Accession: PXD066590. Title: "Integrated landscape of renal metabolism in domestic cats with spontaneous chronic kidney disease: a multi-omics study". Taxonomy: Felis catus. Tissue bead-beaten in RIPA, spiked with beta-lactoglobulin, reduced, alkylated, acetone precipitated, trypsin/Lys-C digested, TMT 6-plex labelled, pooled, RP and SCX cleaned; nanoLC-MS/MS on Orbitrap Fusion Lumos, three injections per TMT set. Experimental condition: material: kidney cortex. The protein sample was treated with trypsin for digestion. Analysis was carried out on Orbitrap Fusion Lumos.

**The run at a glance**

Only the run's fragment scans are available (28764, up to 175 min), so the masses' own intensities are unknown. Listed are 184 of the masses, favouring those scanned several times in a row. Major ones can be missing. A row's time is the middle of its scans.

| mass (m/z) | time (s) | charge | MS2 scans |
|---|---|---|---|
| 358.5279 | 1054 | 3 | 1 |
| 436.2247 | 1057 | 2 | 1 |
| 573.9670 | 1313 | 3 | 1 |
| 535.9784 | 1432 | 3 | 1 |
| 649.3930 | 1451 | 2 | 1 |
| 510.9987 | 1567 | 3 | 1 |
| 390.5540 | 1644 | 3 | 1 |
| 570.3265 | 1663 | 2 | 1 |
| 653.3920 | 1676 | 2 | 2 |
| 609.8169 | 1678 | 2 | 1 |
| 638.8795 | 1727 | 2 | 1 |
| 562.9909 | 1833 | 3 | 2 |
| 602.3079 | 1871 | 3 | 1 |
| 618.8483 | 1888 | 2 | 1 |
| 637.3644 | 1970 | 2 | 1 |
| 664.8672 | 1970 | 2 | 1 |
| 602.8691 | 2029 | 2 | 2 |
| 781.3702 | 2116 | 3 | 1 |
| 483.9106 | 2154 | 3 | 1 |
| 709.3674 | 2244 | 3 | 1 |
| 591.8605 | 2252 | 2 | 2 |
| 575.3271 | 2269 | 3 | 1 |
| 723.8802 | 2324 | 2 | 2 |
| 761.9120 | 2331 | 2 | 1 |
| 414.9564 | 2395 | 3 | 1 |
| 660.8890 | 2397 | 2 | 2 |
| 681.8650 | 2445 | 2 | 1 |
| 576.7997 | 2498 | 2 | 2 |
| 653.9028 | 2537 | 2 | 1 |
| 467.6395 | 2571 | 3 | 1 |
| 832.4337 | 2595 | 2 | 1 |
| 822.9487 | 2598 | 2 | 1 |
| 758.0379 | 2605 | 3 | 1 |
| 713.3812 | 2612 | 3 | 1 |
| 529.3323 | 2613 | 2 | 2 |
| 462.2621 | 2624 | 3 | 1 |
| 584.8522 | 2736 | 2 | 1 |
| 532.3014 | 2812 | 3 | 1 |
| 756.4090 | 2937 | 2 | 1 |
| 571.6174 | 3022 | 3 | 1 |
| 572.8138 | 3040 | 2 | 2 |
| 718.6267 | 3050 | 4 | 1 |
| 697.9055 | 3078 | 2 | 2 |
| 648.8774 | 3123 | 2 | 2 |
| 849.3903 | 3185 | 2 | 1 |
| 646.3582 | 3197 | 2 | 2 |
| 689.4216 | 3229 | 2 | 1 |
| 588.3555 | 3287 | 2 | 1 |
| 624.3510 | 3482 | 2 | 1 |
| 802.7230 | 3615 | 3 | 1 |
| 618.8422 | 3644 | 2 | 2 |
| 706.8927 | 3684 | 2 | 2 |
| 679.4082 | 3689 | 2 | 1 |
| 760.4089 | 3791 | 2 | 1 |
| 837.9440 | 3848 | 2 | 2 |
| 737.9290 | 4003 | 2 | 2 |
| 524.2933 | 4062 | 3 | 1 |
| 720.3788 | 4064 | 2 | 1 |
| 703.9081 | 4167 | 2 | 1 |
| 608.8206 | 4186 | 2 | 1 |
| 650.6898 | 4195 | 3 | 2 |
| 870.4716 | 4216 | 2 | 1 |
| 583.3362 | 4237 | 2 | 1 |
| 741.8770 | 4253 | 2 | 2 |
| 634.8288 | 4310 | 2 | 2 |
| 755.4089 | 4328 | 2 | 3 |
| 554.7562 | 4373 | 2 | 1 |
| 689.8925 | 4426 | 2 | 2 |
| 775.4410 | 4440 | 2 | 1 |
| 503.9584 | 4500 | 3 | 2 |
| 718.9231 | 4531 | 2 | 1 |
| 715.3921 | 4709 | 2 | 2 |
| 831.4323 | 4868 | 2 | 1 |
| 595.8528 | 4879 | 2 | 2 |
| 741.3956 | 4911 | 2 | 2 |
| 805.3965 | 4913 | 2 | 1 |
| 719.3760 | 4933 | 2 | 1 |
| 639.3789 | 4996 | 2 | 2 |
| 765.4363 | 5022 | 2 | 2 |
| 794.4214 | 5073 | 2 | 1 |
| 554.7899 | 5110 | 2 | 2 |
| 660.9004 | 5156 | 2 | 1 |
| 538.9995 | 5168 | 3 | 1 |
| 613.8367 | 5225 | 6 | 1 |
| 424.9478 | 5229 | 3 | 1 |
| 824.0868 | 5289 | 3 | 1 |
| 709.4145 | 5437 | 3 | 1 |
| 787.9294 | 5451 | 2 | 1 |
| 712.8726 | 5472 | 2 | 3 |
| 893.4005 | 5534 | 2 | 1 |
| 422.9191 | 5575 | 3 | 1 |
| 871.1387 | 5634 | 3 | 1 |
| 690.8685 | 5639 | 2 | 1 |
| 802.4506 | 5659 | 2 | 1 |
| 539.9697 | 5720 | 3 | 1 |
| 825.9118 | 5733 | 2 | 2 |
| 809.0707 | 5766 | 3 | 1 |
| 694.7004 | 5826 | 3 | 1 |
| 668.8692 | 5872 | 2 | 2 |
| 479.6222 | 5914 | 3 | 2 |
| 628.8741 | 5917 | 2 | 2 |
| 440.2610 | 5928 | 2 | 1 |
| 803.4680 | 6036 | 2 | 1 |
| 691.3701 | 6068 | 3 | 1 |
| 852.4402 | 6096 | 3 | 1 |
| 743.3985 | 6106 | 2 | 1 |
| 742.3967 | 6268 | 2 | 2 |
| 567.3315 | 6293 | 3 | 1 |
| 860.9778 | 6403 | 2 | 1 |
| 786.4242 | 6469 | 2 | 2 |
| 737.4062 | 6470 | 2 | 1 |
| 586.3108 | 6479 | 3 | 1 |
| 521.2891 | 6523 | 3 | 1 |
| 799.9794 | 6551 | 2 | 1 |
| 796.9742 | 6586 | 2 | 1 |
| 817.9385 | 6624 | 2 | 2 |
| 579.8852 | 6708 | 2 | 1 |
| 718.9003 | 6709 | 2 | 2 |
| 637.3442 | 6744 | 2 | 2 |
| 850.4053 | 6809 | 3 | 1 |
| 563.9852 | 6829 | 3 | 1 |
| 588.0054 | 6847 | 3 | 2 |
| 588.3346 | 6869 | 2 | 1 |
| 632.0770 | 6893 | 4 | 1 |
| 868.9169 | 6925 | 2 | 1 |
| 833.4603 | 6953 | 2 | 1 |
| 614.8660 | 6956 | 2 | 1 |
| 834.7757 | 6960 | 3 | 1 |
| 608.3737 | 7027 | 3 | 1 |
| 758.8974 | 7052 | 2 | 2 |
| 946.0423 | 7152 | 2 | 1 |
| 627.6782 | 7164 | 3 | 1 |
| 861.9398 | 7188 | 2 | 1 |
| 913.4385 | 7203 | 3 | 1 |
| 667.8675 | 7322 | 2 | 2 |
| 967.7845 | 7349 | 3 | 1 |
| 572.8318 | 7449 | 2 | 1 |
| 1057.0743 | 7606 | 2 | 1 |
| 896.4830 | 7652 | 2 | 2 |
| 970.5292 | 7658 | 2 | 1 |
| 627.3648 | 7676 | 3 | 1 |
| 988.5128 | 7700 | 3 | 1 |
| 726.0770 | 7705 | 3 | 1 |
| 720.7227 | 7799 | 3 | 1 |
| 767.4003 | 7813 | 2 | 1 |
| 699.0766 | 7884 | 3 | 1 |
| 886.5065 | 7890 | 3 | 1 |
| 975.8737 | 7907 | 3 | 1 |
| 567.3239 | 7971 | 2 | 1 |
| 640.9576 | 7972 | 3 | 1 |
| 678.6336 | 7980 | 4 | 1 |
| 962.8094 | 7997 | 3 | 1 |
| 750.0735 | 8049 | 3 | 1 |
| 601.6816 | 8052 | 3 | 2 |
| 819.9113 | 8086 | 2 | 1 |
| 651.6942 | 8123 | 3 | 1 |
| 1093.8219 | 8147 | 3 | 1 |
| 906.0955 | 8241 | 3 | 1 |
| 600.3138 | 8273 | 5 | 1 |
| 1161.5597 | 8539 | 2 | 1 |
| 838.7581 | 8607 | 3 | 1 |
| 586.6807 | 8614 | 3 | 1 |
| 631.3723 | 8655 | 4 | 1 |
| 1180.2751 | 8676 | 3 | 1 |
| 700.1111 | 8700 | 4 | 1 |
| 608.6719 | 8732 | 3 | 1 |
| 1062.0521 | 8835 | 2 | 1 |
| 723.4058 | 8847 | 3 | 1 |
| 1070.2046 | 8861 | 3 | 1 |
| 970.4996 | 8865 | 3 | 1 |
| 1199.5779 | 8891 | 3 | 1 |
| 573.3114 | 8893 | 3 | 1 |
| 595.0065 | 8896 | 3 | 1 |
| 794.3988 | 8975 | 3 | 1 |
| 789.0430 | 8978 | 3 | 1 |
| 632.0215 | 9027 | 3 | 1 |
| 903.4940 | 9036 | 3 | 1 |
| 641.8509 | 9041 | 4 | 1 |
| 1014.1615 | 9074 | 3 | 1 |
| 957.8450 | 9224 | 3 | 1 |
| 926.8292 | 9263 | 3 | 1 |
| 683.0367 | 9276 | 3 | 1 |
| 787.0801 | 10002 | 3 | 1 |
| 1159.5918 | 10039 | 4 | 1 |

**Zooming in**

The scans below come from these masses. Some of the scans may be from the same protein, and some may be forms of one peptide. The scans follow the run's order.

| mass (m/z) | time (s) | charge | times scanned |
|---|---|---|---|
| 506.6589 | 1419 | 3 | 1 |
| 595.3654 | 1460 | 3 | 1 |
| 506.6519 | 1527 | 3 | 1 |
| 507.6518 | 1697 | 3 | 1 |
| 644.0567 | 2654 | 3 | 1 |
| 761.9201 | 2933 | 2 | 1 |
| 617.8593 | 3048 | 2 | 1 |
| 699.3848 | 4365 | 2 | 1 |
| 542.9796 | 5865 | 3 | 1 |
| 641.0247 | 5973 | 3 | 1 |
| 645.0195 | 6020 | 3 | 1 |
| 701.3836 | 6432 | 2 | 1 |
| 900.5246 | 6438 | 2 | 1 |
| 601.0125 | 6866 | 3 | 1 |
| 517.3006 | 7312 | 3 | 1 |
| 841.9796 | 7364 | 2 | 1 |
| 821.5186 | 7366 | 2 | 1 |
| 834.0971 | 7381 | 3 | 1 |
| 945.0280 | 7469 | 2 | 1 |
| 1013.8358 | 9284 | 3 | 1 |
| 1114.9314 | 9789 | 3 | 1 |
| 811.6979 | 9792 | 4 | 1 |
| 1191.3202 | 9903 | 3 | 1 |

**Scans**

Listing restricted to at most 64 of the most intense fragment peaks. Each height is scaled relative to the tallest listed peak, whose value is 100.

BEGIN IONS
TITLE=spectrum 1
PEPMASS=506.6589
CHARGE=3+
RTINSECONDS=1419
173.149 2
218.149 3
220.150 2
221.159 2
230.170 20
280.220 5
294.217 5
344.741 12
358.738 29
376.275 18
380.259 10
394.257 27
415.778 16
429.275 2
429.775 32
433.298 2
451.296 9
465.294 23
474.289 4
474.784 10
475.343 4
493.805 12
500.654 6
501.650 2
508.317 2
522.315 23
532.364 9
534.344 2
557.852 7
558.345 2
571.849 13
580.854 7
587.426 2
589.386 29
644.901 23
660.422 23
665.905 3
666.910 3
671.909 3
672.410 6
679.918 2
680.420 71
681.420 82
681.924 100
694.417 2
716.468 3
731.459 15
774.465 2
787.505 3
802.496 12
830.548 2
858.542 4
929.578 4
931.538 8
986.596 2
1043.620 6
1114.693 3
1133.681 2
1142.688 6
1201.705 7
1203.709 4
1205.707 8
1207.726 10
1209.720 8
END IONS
Sequences that fit: {"[TMT6plex]-K[TMT6plex]EAAAGGVK[TMT6plex]": "99%"}
Source protein: B-cell receptor-associated protein (BCAP31, A0ABI7VTQ7)
Fragment annotation: 376.275: y1 +K[TMT6plex], 475.343: y2 +V, 532.364: y3 +G, 589.386: y4 +G, 660.422: y5 +A, 731.459: y6 +A, 802.496: y7 +A, 931.538: y8 +E, 587.426: b1 +[TMT6plex]-K[TMT6plex], 294.217: b1++, 716.468: b2 +E, 358.738: b2++, 787.505: b3 +A, 394.257: b3++, 858.542: b4 +A, 429.775: b4++, 929.578: b5 +A, 465.294: b5++, 986.596: b6 +G, 493.805: b6++, 1043.620: b7 +G, 522.315: b7++, 1142.688: b8 +V, 571.849: b8++, 830.548: a4, 1114.693: a8, 500.654: parent-H2O+++, 230.170: tag ion

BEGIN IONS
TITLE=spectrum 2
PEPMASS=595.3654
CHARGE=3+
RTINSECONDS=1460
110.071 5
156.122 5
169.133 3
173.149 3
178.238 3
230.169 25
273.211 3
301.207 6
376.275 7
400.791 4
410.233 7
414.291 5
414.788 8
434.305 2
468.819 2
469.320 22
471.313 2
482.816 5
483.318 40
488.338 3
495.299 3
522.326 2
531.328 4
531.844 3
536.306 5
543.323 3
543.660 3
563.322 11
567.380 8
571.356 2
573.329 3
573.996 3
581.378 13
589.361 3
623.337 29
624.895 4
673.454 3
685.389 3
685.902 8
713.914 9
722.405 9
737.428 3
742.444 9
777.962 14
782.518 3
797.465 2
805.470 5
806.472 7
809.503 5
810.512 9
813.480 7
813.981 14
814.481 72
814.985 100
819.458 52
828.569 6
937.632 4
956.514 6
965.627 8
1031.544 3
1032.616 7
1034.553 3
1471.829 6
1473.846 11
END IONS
Sequences that fit: {"[TMT6plex]-ALGK[TMT6plex]HPVSC[Carbamidomethyl]K[TMT6plex]": "99%"}
Source protein: 3-hydroxyacyl-CoA dehydrogenase (HADH, A0ABI7YC58)
Fragment annotation: 376.275: y1 +K[TMT6plex], 536.306: y2 +C[Carbamidomethyl], 623.337: y3 +S, 722.405: y4 +V, 819.458: y5 +P, 410.233: y5++, 956.514: y6 +H, 685.902: y8++ +GK[TMT6plex], 742.444: y9++ +L, 495.299: y9+++, 301.207: b1 +[TMT6plex]-A, 414.291: b2 +L, 471.313: b3 +G, 828.569: b4 +K[TMT6plex], 414.788: b4++, 965.627: b5 +H, 483.318: b5++, 531.844: b6++ +P, 581.378: b7++ +V, 624.895: b8++ +S, 273.211: a1, 937.632: a5, 589.361: parent-H2O+++, 110.071: immonium H, 230.169: tag ion

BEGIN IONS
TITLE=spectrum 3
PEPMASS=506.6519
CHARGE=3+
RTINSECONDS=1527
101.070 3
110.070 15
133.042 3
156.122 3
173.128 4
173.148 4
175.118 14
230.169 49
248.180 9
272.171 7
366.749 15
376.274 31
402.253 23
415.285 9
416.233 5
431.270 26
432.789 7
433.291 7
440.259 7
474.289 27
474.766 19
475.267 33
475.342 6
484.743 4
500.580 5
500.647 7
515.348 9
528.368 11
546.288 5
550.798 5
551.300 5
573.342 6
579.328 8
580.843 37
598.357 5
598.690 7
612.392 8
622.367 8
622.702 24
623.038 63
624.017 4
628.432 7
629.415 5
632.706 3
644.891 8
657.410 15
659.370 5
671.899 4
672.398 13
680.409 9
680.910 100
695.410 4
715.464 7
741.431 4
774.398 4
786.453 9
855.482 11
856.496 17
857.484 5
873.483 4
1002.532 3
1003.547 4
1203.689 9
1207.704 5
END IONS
Sequences that fit: {"[TMT6plex]-KGIEESLRK[TMT6plex]": "65%", "K[TMT6plex]GIEESLRK[TMT6plex]": "25%"}
Same sequence; the site is what is uncertain.
Source protein: 3-hydroxyacyl-CoA dehydrogenase (HADH, A0ABI7YC58)
Fragment annotation under the best match: 376.274: y1 +K[TMT6plex], 366.749: y4++ +SLR, 431.270: y5++ +E, 580.843: y8++ +GIE, 415.285: b2 +[TMT6plex]-KG, 528.368: b3 +I, 657.410: b4 +E, 786.453: b5 +E, 873.483: b6 +S, 515.348: y2-NH3, 628.432: y3-NH3, 715.464: y4-NH3, 629.415: a4, 500.647: parent-H2O+++, 230.169: tag ion

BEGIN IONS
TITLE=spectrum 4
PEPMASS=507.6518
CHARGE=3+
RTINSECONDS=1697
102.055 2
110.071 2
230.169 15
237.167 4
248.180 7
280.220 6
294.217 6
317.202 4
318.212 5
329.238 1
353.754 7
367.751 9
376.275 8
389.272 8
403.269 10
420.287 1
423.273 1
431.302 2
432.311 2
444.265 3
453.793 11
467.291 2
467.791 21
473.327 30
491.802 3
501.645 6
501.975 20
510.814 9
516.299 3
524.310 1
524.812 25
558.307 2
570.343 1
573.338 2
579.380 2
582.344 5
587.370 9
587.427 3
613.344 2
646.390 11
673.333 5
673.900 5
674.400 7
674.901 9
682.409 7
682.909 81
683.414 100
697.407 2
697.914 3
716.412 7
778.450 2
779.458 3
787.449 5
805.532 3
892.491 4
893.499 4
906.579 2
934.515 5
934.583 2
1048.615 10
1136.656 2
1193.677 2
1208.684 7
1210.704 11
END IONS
Sequences that fit: {"[TMT6plex]-K[TMT6plex]FAENPK[TMT6plex]": "99%"}
Source protein: 3-hydroxyacyl-CoA dehydrogenase (HADH, A0ABI7YC58)
Fragment annotation: 376.275: y1 +K[TMT6plex], 473.327: y2 +P, 237.167: y2++, 587.370: y3 +N, 716.412: y4 +E, 787.449: y5 +A, 934.515: y6 +F, 587.427: b1 +[TMT6plex]-K[TMT6plex], 294.217: b1++, 367.751: b2++ +F, 805.532: b3 +A, 403.269: b3++, 467.791: b4++ +E, 1048.615: b5 +N, 524.812: b5++, 573.338: b6++ +P, 570.343: y3-NH3, 516.299: b5-NH3++, 501.645: parent-H2O+++, 501.975: parent-NH3+++, 102.055: immonium E, 230.169: tag ion

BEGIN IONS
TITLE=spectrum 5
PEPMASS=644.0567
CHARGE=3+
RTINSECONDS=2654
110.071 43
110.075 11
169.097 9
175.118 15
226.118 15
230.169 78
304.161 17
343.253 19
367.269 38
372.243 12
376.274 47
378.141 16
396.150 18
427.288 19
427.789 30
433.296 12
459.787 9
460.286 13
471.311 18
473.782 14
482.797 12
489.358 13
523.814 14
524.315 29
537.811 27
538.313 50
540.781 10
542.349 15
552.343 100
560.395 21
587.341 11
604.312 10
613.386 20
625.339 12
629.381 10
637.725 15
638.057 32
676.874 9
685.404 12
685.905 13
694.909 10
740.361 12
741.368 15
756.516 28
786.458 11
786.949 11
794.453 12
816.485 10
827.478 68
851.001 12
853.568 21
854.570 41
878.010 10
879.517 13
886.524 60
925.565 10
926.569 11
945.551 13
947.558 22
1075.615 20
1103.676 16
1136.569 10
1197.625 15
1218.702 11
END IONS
Sequences that fit: {"[TMT6plex]-LQAAVDGPTDK[TMT6plex]K[TMT6plex]": "99%"}
Source protein: B-cell receptor-associated protein (BCAP31, A0ABI7VTQ7)
Fragment annotation: 376.274: y1 +K[TMT6plex], 367.269: y2++ +K[TMT6plex], 1103.676: y6, 552.343: y6++, 1218.702: y7 +D, 694.909: y9++ +AV, 794.453: y11++ +QA, 343.253: b1 +[TMT6plex]-L, 471.311: b2 +Q, 542.349: b3 +A, 613.386: b4 +A, 827.478: b6 +VD, 1197.625: b10, 685.905: y9-H2O++, 638.057: parent-H2O+++, 230.169: tag ion

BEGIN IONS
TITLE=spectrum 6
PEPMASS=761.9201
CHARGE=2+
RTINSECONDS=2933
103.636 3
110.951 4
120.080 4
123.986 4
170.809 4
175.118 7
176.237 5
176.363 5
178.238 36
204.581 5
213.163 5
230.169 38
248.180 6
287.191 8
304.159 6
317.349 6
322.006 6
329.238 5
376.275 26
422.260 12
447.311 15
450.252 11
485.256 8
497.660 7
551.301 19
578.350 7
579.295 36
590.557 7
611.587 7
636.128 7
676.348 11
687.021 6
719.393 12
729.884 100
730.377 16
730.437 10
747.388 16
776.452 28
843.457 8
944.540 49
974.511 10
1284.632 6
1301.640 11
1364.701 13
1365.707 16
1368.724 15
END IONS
Sequences that fit: {"[TMT6plex]-GPRGLYAFGAER": "50%"}
Source protein: NAD(P)H oxidase (H2O2-forming) (DUOX1, A0ABI8A5B5), if the peptide is right
Fragment annotation: 175.118: y1 +R, 304.159: y2 +E, 579.295: y5 +FGA, 287.191: b1 +[TMT6plex]-G, 944.540: b7, 120.080: immonium F, 230.169: tag ion

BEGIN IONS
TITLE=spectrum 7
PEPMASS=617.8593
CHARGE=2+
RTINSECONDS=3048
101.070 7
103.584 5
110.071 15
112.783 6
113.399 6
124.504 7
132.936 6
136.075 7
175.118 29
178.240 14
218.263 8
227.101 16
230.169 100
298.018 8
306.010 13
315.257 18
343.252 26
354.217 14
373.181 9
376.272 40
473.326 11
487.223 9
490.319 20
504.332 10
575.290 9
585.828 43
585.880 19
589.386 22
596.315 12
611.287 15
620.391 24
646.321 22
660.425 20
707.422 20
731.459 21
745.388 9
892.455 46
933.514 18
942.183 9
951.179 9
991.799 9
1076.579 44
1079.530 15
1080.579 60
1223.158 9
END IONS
Sequences that fit: {"[TMT6plex]-IFVAANSGAR": "99%"}
Source protein: Acetyl-CoA carboxylase 1 (ACACA, A0ABI8ACI9)
Fragment annotation: 175.118: y1 +R, 575.290: y6, 646.321: y7 +A, 745.388: y8 +V, 892.455: y9 +F, 343.252: b1 +[TMT6plex]-I, 490.319: b2 +F, 589.386: b3 +V, 660.425: b4 +A, 731.459: b5 +A, 373.181: y4-NH3, 487.223: y5-NH3, 315.257: a1, 230.169: tag ion

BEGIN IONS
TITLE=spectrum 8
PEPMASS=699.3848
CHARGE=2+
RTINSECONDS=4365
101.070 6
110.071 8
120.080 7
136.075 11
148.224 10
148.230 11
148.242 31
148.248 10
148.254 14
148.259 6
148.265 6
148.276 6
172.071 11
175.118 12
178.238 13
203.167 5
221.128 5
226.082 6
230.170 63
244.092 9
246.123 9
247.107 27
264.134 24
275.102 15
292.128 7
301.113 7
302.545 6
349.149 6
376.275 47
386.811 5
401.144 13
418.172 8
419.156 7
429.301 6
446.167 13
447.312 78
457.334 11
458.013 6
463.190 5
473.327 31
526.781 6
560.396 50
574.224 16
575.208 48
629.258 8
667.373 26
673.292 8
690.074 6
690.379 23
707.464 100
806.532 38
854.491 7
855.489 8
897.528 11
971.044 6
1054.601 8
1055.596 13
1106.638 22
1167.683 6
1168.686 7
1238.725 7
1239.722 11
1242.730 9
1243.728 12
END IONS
Sequences that fit: {"QYGNEVFLAK[TMT6plex]": "99%"}
Source protein: T-complex protein 1 subunit theta (CCT8, A0ABI7Y1X6)
Fragment annotation: 376.275: y1 +K[TMT6plex], 447.312: y2 +A, 560.396: y3 +L, 707.464: y4 +F, 806.532: y5 +V, 1106.638: y8 +GNE, 292.128: b2 +QY, 349.149: b3 +G, 463.190: b4 +N, 429.301: y2-H2O, 275.102: b2-NH3, 446.167: b4-NH3, 574.224: b5-H2O, 575.208: b5-NH3, 673.292: b6-H2O, 101.070: a1, 264.134: a2, 690.379: parent-H2O++, 172.071: int GN, 226.082: int NE-H2O, 244.092: int NE, 301.113: int GNE, 120.080: immonium F, 136.075: immonium Y, 230.170: tag ion

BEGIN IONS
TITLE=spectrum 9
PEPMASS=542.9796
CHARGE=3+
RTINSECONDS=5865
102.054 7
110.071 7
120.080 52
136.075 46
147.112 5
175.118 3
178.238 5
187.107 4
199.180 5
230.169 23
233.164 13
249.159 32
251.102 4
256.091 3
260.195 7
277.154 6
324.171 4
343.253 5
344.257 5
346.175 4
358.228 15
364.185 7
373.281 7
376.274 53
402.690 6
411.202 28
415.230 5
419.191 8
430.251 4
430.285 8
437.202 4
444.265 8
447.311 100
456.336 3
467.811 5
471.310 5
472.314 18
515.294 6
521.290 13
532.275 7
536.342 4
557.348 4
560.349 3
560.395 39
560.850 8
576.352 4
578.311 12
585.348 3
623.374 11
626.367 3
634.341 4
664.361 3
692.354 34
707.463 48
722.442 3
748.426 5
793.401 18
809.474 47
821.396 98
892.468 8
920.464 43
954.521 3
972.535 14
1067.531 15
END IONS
Relative to scan 8, this peptide measures about 229.16 Da heavier. Shared peaks include scan 8's y1, y2, y3 and y4. Moved by the same mass: that scan's b2 to 521.290, b3 to 578.311, b4 to 692.354.
Sequences that fit: {"[TMT6plex]-QYGNEVFLAK[TMT6plex]": "99%"}
Source protein: T-complex protein 1 subunit theta (CCT8, A0ABI7Y1X6)
Fragment annotation: 376.274: y1 +K[TMT6plex], 447.311: y2 +A, 560.395: y3 +L, 707.463: y4 +F, 358.228: b1 +[TMT6plex]-Q, 521.290: b2 +Y, 578.311: b3 +G, 692.354: b4 +N, 821.396: b5 +E, 920.464: b6 +V, 1067.531: b7 +F, 430.285: y2-NH3, 664.361: a4, 793.401: a5, 892.468: a6, 102.054: immonium E, 120.080: immonium F, 136.075: immonium Y, 230.169: tag ion

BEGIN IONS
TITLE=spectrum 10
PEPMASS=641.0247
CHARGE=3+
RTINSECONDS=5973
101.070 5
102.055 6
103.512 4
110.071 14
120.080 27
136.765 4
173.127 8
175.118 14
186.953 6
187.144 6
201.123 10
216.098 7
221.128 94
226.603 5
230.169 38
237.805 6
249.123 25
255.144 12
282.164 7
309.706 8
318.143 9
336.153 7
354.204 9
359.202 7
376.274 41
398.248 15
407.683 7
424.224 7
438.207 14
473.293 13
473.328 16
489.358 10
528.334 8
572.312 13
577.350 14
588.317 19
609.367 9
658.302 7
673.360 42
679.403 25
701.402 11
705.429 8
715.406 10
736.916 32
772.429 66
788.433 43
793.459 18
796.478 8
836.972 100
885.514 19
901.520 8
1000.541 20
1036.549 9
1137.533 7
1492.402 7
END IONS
Sequences that fit: {"TFSLDK[TMT6plex]DIVTNVSPR": "99%"}
Source protein: Dihydropyrimidine dehydrogenase [NADP(+)] (DPYD, A0ABI7YEE6)
Fragment annotation: 175.118: y1 +R, 359.202: y3 +SP, 572.312: y5 +NV, 673.360: y6 +T, 772.429: y7 +V, 885.514: y8 +I, 1000.541: y9 +D, 679.403: y10++ +K[TMT6plex], 736.916: y11++ +D, 793.459: y12++ +L, 836.972: y13++ +S, 249.123: b2 +TF, 336.153: b3 +S, 1036.549: b7, 255.144: y2-NH3, 318.143: b3-H2O, 221.128: a2, 173.127: int SL-CO, 201.123: int SL, 216.098: int TN, 473.293: int DK[TMT6plex], 588.317: int DK[TMT6plex]D, 701.402: int LDK[TMT6plex]D, 120.080: immonium F, 230.169: tag ion

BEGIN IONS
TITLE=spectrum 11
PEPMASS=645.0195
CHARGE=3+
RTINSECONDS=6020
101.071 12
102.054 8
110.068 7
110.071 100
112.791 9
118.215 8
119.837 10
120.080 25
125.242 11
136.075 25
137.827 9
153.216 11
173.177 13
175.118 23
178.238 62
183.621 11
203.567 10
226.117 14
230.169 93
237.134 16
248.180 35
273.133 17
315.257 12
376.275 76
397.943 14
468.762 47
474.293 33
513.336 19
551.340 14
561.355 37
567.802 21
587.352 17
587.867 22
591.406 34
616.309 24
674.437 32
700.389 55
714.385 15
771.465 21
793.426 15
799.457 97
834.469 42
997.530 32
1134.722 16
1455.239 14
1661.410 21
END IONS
Sequences that fit: {"[TMT6plex]-MLPEVHYC[Carbamidomethyl]LGQK[TMT6plex]": "99%"}
Source protein: UDP-glucose--hexose-1-phosphate uridylyltransferase (GALT, A0ABI7XJB3)
Fragment annotation: 376.275: y1 +K[TMT6plex], 561.355: y3 +GQ, 674.437: y4 +L, 834.469: y5 +C[Carbamidomethyl], 997.530: y6 +Y, 567.802: y7++ +H, 474.293: b2 +[TMT6plex]-ML, 700.389: b4 +PE, 799.457: b5 +V, 468.762: b6++ +H, 771.465: a5, 237.134: int VH, 101.071: immonium Q, 102.054: immonium E, 110.071: immonium H, 136.075: immonium Y, 230.169: tag ion

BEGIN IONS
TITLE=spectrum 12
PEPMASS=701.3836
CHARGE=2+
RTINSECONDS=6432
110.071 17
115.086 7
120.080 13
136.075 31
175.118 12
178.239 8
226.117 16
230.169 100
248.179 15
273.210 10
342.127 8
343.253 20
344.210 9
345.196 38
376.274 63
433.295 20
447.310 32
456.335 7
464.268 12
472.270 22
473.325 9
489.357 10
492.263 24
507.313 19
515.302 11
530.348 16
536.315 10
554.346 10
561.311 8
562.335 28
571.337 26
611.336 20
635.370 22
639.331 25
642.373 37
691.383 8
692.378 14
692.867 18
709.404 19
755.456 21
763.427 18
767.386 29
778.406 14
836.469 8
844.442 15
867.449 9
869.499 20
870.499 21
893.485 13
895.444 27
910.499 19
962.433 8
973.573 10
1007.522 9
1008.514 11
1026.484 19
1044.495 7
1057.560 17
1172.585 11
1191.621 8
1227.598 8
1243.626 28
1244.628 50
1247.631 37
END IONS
Sequences that fit: {"[TMT6plex]-DFFQQMK[TMT6plex]": "99%"}
Source protein: Glyoxylate and hydroxypyruvate reductase (GRHPR, A0ABI7WNE2)
Fragment annotation: 376.274: y1 +K[TMT6plex], 507.313: y2 +M, 635.370: y3 +Q, 763.427: y4 +Q, 910.499: y5 +F, 1057.560: y6 +F, 345.196: b1 +[TMT6plex]-D, 492.263: b2 +F, 639.331: b3 +F, 767.386: b4 +Q, 895.444: b5 +Q, 1026.484: b6 +M, 464.268: a2, 611.336: a3, 867.449: a5, 692.378: parent-H2O++, 692.867: parent-NH3++, 120.080: immonium F, 230.169: tag ion

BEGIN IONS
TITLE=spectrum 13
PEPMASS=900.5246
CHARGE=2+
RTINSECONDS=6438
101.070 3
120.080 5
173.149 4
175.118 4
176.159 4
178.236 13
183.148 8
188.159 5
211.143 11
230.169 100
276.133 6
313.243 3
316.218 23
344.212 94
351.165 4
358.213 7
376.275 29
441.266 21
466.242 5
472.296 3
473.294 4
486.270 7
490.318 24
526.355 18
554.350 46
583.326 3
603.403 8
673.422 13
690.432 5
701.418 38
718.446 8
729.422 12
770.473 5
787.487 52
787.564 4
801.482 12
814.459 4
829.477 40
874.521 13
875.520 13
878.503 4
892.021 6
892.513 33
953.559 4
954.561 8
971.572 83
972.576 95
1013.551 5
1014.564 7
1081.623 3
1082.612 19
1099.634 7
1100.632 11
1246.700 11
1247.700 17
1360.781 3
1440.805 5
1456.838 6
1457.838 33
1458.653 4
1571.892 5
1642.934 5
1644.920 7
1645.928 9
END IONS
Sequences that fit: {"[TMT6plex]-NPLFQPSPSLNK[TMT6plex]": "99%"}
Source protein: 3-hydroxyacyl-CoA dehydrogenase (HADH, A0ABI7YC58)
Fragment annotation: 376.275: y1 +K[TMT6plex], 490.318: y2 +N, 603.403: y3 +L, 690.432: y4 +S, 787.487: y5 +P, 874.521: y6 +S, 971.572: y7 +P, 1099.634: y8 +Q, 1246.700: y9 +F, 1456.838: y11 +PL, 344.212: b1 +[TMT6plex]-N, 441.266: b2 +P, 554.350: b3 +L, 701.418: b4 +F, 829.477: b5 +Q, 473.294: y2-NH3, 953.559: y7-H2O, 1081.623: y8-H2O, 1082.612: y8-NH3, 316.218: a1, 526.355: a3, 673.422: a4, 801.482: a5, 183.148: int PL-CO, 211.143: int PL, 276.133: int FQ, 358.213: int PLF, 486.270: int PLFQ, 583.326: int PLFQP, 101.070: immonium Q, 120.080: immonium F, 230.169: tag ion, 875.520: y6 M+1, 972.576: y7 M+1

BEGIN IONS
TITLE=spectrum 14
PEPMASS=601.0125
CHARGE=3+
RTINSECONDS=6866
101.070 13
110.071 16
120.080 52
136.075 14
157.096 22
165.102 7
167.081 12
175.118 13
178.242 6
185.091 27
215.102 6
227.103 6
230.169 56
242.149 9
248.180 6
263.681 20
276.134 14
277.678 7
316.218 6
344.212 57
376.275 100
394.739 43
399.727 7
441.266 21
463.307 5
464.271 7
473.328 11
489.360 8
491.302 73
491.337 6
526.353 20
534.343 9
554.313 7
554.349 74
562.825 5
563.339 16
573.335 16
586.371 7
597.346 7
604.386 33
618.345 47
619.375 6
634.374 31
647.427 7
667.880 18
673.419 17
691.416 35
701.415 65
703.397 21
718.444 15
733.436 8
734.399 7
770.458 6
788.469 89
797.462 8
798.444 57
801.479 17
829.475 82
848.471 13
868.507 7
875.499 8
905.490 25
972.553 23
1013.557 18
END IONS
Against scan 13, this peptide measures about 0.98 Da heavier. Recurring here: that scan's b1, b2, b3, b4, b5 and y1. Shifted by that mass: scan 13's y2 to 491.302, y3 to 604.386, y4 to 691.416, y5 to 788.469, y6 to 875.499.
Sequences that fit: {"[TMT6plex]-NPLFQPSPSLN[Deamidated]K[TMT6plex]": "99%"}
Source protein: 3-hydroxyacyl-CoA dehydrogenase (HADH, A0ABI7YC58)
Fragment annotation: 376.275: y1 +K[TMT6plex], 491.302: y2 +N[Deamidated], 604.386: y3 +L, 691.416: y4 +S, 788.469: y5 +P, 394.739: y5++, 875.499: y6 +S, 972.553: y7 +P, 344.212: b1 +[TMT6plex]-N, 441.266: b2 +P, 554.349: b3 +L, 701.415: b4 +F, 829.475: b5 +Q, 1013.557: b7 +PS, 586.371: y3-H2O, 770.458: y5-H2O, 316.218: a1, 526.353: a3, 673.419: a4, 801.479: a5, 157.096: int PS-CO, 167.081: int PS-H2O, 185.091: int PS, 276.134: int FQ, 101.070: immonium Q, 120.080: immonium F, 230.169: tag ion

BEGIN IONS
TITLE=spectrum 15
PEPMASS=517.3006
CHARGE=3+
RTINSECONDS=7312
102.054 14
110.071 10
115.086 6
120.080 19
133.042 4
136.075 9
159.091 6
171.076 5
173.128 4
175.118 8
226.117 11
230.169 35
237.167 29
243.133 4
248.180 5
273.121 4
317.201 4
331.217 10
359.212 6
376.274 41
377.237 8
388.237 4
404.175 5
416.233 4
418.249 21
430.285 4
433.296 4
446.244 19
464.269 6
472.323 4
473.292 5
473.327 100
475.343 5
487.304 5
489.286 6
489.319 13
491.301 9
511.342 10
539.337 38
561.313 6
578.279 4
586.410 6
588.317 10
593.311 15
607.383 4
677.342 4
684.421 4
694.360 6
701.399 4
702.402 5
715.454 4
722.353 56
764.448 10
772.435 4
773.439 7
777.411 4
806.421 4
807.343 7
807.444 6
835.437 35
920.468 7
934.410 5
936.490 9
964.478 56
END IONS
Sequences that fit: {"[TMT6plex]-SFEELELPK[TMT6plex]": "99%"}
Source protein: Phosphorylase b kinase regulatory subunit (PHKB, A0ABI7W7S7)
Fragment annotation: 376.274: y1 +K[TMT6plex], 473.327: y2 +P, 237.167: y2++, 586.410: y3 +L, 715.454: y4 +E, 317.201: b1 +[TMT6plex]-S, 464.269: b2 +F, 593.311: b3 +E, 722.353: b4 +E, 835.437: b5 +L, 964.478: b6 +E, 694.360: a4, 807.444: a5, 936.490: a6, 243.133: int EL, 102.054: immonium E, 120.080: immonium F, 230.169: tag ion

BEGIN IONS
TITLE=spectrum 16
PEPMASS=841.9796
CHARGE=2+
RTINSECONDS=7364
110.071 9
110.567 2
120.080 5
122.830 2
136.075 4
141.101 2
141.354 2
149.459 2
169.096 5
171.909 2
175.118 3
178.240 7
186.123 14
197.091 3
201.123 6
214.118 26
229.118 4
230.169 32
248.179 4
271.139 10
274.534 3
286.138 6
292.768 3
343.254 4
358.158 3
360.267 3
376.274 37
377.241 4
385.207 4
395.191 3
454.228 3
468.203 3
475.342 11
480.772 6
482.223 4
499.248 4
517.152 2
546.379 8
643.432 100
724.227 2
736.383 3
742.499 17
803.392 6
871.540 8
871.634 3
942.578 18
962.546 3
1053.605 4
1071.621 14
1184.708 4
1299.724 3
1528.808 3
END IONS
Sequences that fit: {"NVGLDIEAEVPAVK[TMT6plex]": "99%"}
Source protein: T-complex protein 1 subunit theta (CCT8, A0ABI7Y1X6)
Fragment annotation: 376.274: y1 +K[TMT6plex], 475.342: y2 +V, 546.379: y3 +A, 643.432: y4 +P, 742.499: y5 +V, 871.540: y6 +E, 942.578: y7 +A, 1071.621: y8 +E, 1184.708: y9 +I, 1299.724: y10 +D, 214.118: b2 +NV, 271.139: b3 +G, 499.248: b5 +LD, 1053.605: y8-H2O, 197.091: b2-NH3, 482.223: b5-NH3, 186.123: a2, 141.101: int PA-CO, 169.096: int PA, 201.123: int LD-CO, 229.118: int LD, 286.138: int GLD, 358.158: int DIE, 385.207: int VGLD, 230.169: tag ion

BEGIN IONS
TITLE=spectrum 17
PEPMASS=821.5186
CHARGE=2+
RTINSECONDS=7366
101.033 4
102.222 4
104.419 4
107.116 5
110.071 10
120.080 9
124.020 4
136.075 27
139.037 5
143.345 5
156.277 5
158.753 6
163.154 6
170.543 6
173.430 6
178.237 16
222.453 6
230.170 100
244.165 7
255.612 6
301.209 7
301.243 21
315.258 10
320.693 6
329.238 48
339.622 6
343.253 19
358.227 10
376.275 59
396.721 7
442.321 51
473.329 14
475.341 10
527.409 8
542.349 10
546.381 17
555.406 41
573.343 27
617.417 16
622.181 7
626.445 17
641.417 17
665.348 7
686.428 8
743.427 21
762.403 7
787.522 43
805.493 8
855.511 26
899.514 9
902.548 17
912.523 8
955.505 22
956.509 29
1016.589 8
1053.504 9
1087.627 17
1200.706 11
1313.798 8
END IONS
Sequences that fit: {"[TMT6plex]-VLIANN[Deamidated]GIAAVK[TMT6plex]": "99%"}
Source protein: Acetyl-CoA carboxylase 1 (ACACA, A0ABI8ACI9)
Fragment annotation: 376.275: y1 +K[TMT6plex], 475.341: y2 +V, 546.381: y3 +A, 617.417: y4 +A, 787.522: y6 +GI, 902.548: y7 +N[Deamidated], 1016.589: y8 +N, 1087.627: y9 +A, 1200.706: y10 +I, 1313.798: y11 +L, 329.238: b1 +[TMT6plex]-V, 442.321: b2 +L, 555.406: b3 +I, 626.445: b4 +A, 855.511: b6 +NN[Deamidated], 301.243: a1, 527.409: a3, 230.170: tag ion

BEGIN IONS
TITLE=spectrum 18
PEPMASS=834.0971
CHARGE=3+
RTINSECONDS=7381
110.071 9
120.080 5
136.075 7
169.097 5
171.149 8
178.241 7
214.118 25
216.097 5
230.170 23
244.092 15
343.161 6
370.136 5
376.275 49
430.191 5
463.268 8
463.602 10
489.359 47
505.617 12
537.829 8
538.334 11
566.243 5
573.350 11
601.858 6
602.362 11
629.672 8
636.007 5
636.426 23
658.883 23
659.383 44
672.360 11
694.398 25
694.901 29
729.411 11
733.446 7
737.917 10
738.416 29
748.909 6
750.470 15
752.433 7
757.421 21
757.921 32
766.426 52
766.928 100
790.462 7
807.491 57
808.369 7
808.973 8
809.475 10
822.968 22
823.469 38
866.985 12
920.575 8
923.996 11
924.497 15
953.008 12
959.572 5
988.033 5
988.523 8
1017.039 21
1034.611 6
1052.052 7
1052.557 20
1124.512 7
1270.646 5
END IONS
Sequences that fit: {"VNESTQNWHQLENIGNFIK[TMT6plex]": "99%"}
Source protein: Calponin (CNN1, A0ABI7ZW27)
Fragment annotation: 376.275: y1 +K[TMT6plex], 489.359: y2 +I, 636.426: y3 +F, 750.470: y4 +N, 807.491: y5 +G, 920.575: y6 +I, 1034.611: y7 +N, 214.118: b2 +VN, 343.161: b3 +E, 430.191: b4 +S, 733.446: y4-NH3, 790.462: y5-NH3, 694.398: y10-NH3++, 566.243: int QNWH, 110.071: immonium H, 120.080: immonium F, 230.170: tag ion, 694.901: y10-NH3++ M+1

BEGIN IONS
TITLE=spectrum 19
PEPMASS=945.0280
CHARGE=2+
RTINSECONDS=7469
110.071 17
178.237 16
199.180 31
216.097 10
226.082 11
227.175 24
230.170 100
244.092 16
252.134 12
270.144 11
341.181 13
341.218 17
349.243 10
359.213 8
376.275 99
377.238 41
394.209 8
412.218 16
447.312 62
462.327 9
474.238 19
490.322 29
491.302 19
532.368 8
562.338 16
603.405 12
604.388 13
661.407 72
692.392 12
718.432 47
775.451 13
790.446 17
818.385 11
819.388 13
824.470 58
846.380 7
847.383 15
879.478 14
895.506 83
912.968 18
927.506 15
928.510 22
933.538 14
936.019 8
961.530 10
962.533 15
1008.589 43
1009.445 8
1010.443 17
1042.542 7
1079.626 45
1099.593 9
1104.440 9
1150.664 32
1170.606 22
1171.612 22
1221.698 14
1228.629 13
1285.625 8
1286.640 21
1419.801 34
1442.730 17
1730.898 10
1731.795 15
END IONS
Sequences that fit: {"[TMT6plex]-FIIDGWHEVDAK[TMT6plex] at M+1": "99%"}
Source protein: 3-hydroxyacyl-CoA dehydrogenase (HADH, A0ABI7YC58)
Fragment annotation: 376.275: y1 +K[TMT6plex], 447.312: y2 +A, 562.338: y3 +D, 661.407: y4 +V, 790.446: y5 +E, 927.506: y6 +H, 1170.606: y8 +GW, 1285.625: y9 +D, 377.238: b1 +[TMT6plex]-F, 490.322: b2 +I, 603.405: b3 +I, 718.432: b4 +D, 775.451: b5 +G, 961.530: b6 +W, 349.243: a1, 462.327: a2, 933.538: a6, 110.071: immonium H, 230.170: tag ion, 928.510: y6 M+1, 962.533: b6 M+1, 1171.612: y8 M+1

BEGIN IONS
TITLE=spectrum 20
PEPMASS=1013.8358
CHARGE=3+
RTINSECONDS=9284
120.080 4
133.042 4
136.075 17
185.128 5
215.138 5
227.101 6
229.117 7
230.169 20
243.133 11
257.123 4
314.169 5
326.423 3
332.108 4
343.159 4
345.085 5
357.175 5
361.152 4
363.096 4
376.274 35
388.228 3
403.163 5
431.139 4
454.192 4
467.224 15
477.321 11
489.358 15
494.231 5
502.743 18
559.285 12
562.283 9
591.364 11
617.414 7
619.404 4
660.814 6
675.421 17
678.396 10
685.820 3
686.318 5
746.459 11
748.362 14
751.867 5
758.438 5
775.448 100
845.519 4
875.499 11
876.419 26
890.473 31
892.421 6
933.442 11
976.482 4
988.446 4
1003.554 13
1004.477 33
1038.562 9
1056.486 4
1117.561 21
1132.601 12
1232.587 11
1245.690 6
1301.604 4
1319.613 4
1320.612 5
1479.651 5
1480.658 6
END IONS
Sequences that fit: {"[TMT6plex]-MSNWQGAIDSC[Carbamidomethyl]LEALEIDPSNTK[TMT6plex] at M+2": "99%"}
Source protein: Peptidyl-prolyl cis-trans isomerase D (PPID, G3XEW7)
Fragment annotation: 376.274: y1 +K[TMT6plex], 477.321: y2 +T, 591.364: y3 +N, 678.396: y4 +S, 775.448: y5 +P, 388.228: y5++, 890.473: y6 +D, 1003.554: y7 +I, 1132.601: y8 +E, 1245.690: y9 +L, 562.283: b3 +[TMT6plex]-MSN, 748.362: b4 +W, 876.419: b5 +Q, 933.442: b6 +G, 1004.477: b7 +A, 1117.561: b8 +I, 1232.587: b9 +D, 1319.613: b10 +S, 1479.651: b11 +C[Carbamidomethyl], 1301.604: b10-H2O, 976.482: a7, 185.128: int AI, 215.138: int LE-CO, 229.117: int ID, 243.133: int LE, 257.123: int QGA, 314.169: int LEA, 345.085: int DSC[Carbamidomethyl]-H2O, 357.175: int GAID, 361.152: int SC[Carbamidomethyl]L, 363.096: int DSC[Carbamidomethyl], 403.163: int C[Carbamidomethyl]LE, 133.042: immonium C(cam), 230.169: tag ion, 1320.612: b10 M+1, 1480.658: b11 M+1

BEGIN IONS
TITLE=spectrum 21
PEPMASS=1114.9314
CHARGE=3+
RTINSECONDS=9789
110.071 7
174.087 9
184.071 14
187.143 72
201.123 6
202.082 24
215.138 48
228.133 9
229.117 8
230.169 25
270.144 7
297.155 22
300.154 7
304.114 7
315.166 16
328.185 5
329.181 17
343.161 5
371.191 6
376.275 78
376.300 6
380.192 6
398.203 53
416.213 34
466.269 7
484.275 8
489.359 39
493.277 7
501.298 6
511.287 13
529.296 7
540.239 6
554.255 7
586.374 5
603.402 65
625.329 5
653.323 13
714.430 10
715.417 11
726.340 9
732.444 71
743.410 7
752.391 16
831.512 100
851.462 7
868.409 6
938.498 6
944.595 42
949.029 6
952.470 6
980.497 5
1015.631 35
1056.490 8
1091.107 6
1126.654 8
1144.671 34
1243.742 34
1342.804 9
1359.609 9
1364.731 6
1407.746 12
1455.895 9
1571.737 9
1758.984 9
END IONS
Sequences that fit: {"TLNSISTSTDAASVVHSTDLVVEAIVENLK[TMT6plex]": "99%"}
Source protein: 3-hydroxyacyl-CoA dehydrogenase (HADH, A0ABI7YC58)
Fragment annotation: 376.275: y1 +K[TMT6plex], 489.359: y2 +L, 603.402: y3 +N, 732.444: y4 +E, 831.512: y5 +V, 944.595: y6 +I, 1015.631: y7 +A, 1144.671: y8 +E, 1243.742: y9 +V, 1342.804: y10 +V, 1455.895: y11 +L, 1091.107: y18++, 1407.746: y25++, 215.138: b2 +TL, 329.181: b3 +N, 416.213: b4 +S, 529.296: b5 +I, 586.374: y3-NH3, 714.430: y4-H2O, 715.417: y4-NH3, 398.203: b4-H2O, 511.287: b5-H2O, 187.143: a2, 501.298: a5, 174.087: int NS-CO, 184.071: int NS-H2O, 201.123: int SI, 202.082: int NS, 228.133: int LN, 229.117: int DL, 297.155: int LNS-H2O, 300.154: int VEA, 304.114: int STD, 315.166: int LNS, 328.185: int DLV, 343.161: int VEN, 110.071: immonium H, 230.169: tag ion

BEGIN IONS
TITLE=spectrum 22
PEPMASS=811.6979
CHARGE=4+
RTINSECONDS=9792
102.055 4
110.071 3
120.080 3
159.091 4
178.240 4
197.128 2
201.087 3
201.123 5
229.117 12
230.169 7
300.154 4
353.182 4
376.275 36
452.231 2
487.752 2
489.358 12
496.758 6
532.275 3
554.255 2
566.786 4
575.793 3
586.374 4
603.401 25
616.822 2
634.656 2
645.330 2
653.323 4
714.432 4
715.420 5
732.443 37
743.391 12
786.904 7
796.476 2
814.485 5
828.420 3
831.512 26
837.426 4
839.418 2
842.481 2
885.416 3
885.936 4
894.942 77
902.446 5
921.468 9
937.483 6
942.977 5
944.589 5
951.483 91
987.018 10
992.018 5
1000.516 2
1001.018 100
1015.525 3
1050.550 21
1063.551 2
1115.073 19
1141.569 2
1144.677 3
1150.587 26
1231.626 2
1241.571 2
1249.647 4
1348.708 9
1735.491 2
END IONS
Compared with scan 21, this peptide measures about 99.01 Da lighter. Shared peaks include that scan's y1, y2, y3, y4, y5, y6 and y8.
Sequences that fit: {"[TMT6plex]-SISTSTDAASVVHSTDLVVEAIVENLK[TMT6plex]": "99%"}
Source protein: 3-hydroxyacyl-CoA dehydrogenase (HADH, A0ABI7YC58)
Fragment annotation: 376.275: y1 +K[TMT6plex], 489.358: y2 +L, 603.401: y3 +N, 732.443: y4 +E, 831.512: y5 +V, 944.589: y6 +I, 1144.677: y8 +EA, 921.468: b7, 1063.551: b9 +AA, 1249.647: b11 +SV, 1348.708: b12 +V, 743.391: b13++ +H, 786.904: b14++ +S, 837.426: b15++ +T, 894.942: b16++ +D, 951.483: b17++ +L, 1001.018: b18++ +V, 1050.550: b19++ +V, 1115.073: b20++ +E, 586.374: y3-NH3, 714.432: y4-H2O, 715.420: y4-NH3, 814.485: y5-NH3, 1231.626: b11-H2O, 828.420: b15-H2O++, 885.936: b16-H2O++, 992.018: b18-H2O++, 201.087: int EA, 201.123: int IS, 229.117: int DL, 300.154: int VEA, 102.055: immonium E, 110.071: immonium H, 230.169: tag ion

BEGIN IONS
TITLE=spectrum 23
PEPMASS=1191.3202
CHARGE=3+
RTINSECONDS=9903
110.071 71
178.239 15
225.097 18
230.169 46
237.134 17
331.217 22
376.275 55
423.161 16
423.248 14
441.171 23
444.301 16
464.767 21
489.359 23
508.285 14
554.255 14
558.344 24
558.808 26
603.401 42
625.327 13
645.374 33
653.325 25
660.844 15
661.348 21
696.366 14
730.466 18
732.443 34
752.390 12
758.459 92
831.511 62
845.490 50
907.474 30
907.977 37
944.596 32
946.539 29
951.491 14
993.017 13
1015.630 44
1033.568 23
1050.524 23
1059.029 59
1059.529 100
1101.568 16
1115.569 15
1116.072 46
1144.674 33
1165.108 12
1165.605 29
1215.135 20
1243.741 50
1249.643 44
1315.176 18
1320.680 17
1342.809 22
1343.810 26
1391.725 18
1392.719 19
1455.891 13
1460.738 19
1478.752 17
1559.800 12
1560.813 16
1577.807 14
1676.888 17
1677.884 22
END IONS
Against scan 21, this peptide measures about 229.17 Da heavier. Shared peaks include scan 21's y4, y5, y6, y7, y8, y9, y10 and y11. Shifted by that mass: that scan's b2 to 444.301, b3 to 558.344, b4 to 645.374, b5 to 758.459.
Sequences that fit: {"[TMT6plex]-TLNSISTSTDAASVVHSTDLVVEAIVENLK[TMT6plex]": "99%"}
Source protein: 3-hydroxyacyl-CoA dehydrogenase (HADH, A0ABI7YC58)
Fragment annotation: 376.275: y1 +K[TMT6plex], 489.359: y2 +L, 603.401: y3 +N, 732.443: y4 +E, 831.511: y5 +V, 944.596: y6 +I, 1015.630: y7 +A, 1144.674: y8 +E, 1243.741: y9 +V, 1342.809: y10 +V, 1455.891: y11 +L, 331.217: b1 +[TMT6plex]-T, 444.301: b2 +L, 558.344: b3 +N, 645.374: b4 +S, 758.459: b5 +I, 845.490: b6 +S, 946.539: b7 +T, 1033.568: b8 +S, 1249.643: b10 +TD, 1320.680: b11 +A, 1391.725: b12 +A, 1478.752: b13 +S, 1577.807: b14 +V, 1676.888: b15 +V, 907.474: b16++ +H, 1059.029: b19++ +STD, 1115.569: b20++ +L, 1165.108: b21++ +V, 1460.738: b13-H2O, 1559.800: b14-H2O, 1050.524: b19-NH3++, 730.466: a5, 225.097: int HS, 237.134: int VH, 441.171: int HSTD, 110.071: immonium H, 230.169: tag ion, 907.977: b16++ M+1, 1059.529: b19++ M+1, 1165.605: b21++ M+1, 1343.810: y10 M+1, 1392.719: b12 M+1, 1560.813: b14-H2O M+1, 1677.884: b15 M+1

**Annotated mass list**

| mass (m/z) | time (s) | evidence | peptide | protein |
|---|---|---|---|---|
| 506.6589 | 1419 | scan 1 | [TMT6plex]-K[TMT6plex]EAAAGGVK[TMT6plex] | BCAP31 |
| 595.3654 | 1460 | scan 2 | [TMT6plex]-ALGK[TMT6plex]HPVSC[Carbamidomethyl]K[TMT6plex] | HADH |
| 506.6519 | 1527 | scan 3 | [TMT6plex]-KGIEESLRK[TMT6plex] (site uncertain) | HADH |
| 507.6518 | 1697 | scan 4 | [TMT6plex]-K[TMT6plex]FAENPK[TMT6plex] | HADH |
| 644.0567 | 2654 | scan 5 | [TMT6plex]-LQAAVDGPTDK[TMT6plex]K[TMT6plex] | BCAP31 |
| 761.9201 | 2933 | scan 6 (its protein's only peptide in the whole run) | [TMT6plex]-GPRGLYAFGAER (uncertain) | DUOX1, if the peptide is right (rests on one peptide) |
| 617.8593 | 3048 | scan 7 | [TMT6plex]-IFVAANSGAR | ACACA |
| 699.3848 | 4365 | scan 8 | QYGNEVFLAK[TMT6plex] | CCT8 |
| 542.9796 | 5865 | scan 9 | [TMT6plex]-QYGNEVFLAK[TMT6plex] | CCT8 |
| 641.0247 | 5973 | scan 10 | TFSLDK[TMT6plex]DIVTNVSPR | DPYD |
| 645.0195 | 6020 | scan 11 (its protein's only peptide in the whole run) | [TMT6plex]-MLPEVHYC[Carbamidomethyl]LGQK[TMT6plex] | GALT (rests on one peptide) |
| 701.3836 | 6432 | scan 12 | [TMT6plex]-DFFQQMK[TMT6plex] | GRHPR |
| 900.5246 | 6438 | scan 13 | [TMT6plex]-NPLFQPSPSLNK[TMT6plex] | HADH |
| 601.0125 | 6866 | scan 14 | [TMT6plex]-NPLFQPSPSLN[Deamidated]K[TMT6plex] | HADH |
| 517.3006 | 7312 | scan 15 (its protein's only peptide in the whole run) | [TMT6plex]-SFEELELPK[TMT6plex] | PHKB (rests on one peptide) |
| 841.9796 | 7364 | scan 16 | NVGLDIEAEVPAVK[TMT6plex] | CCT8 |
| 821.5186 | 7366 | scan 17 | [TMT6plex]-VLIANN[Deamidated]GIAAVK[TMT6plex] | ACACA |
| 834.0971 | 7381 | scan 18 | VNESTQNWHQLENIGNFIK[TMT6plex] | CNN1 |
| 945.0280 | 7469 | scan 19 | [TMT6plex]-FIIDGWHEVDAK[TMT6plex] at M+1 | HADH |
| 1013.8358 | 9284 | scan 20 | [TMT6plex]-MSNWQGAIDSC[Carbamidomethyl]LEALEIDPSNTK[TMT6plex] at M+2 | PPID |
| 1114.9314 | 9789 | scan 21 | TLNSISTSTDAASVVHSTDLVVEAIVENLK[TMT6plex] | HADH |
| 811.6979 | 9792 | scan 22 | [TMT6plex]-SISTSTDAASVVHSTDLVVEAIVENLK[TMT6plex] | HADH |
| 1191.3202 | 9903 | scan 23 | [TMT6plex]-TLNSISTSTDAASVVHSTDLVVEAIVENLK[TMT6plex] | HADH |

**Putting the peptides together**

- Scans 1 and 5: 2 peptides of B-cell receptor-associated protein (BCAP31, A0ABI7VTQ7). These scans cover residues 276-284 and 350-361 of its 363 residues.
- Scans 2, 3, 4, 13, 14, 19, 21, 22 and 23: 7 peptides of 3-hydroxyacyl-CoA dehydrogenase (HADH, A0ABI7YC58). These scans cover residues 68-76, 81-87, 96-125, 203-212 and 272-295 of its 314 residues.
- Scans 7 and 17: 2 peptides of Acetyl-CoA carboxylase 1 (ACACA, A0ABI8ACI9). These scans cover residues 160-171 and 1753-1762 of its 2385 residues.
- Scans 8, 9 and 16: 2 peptides of T-complex protein 1 subunit theta (CCT8, A0ABI7Y1X6). These scans cover residues 172-181 and 504-517 of its 575 residues.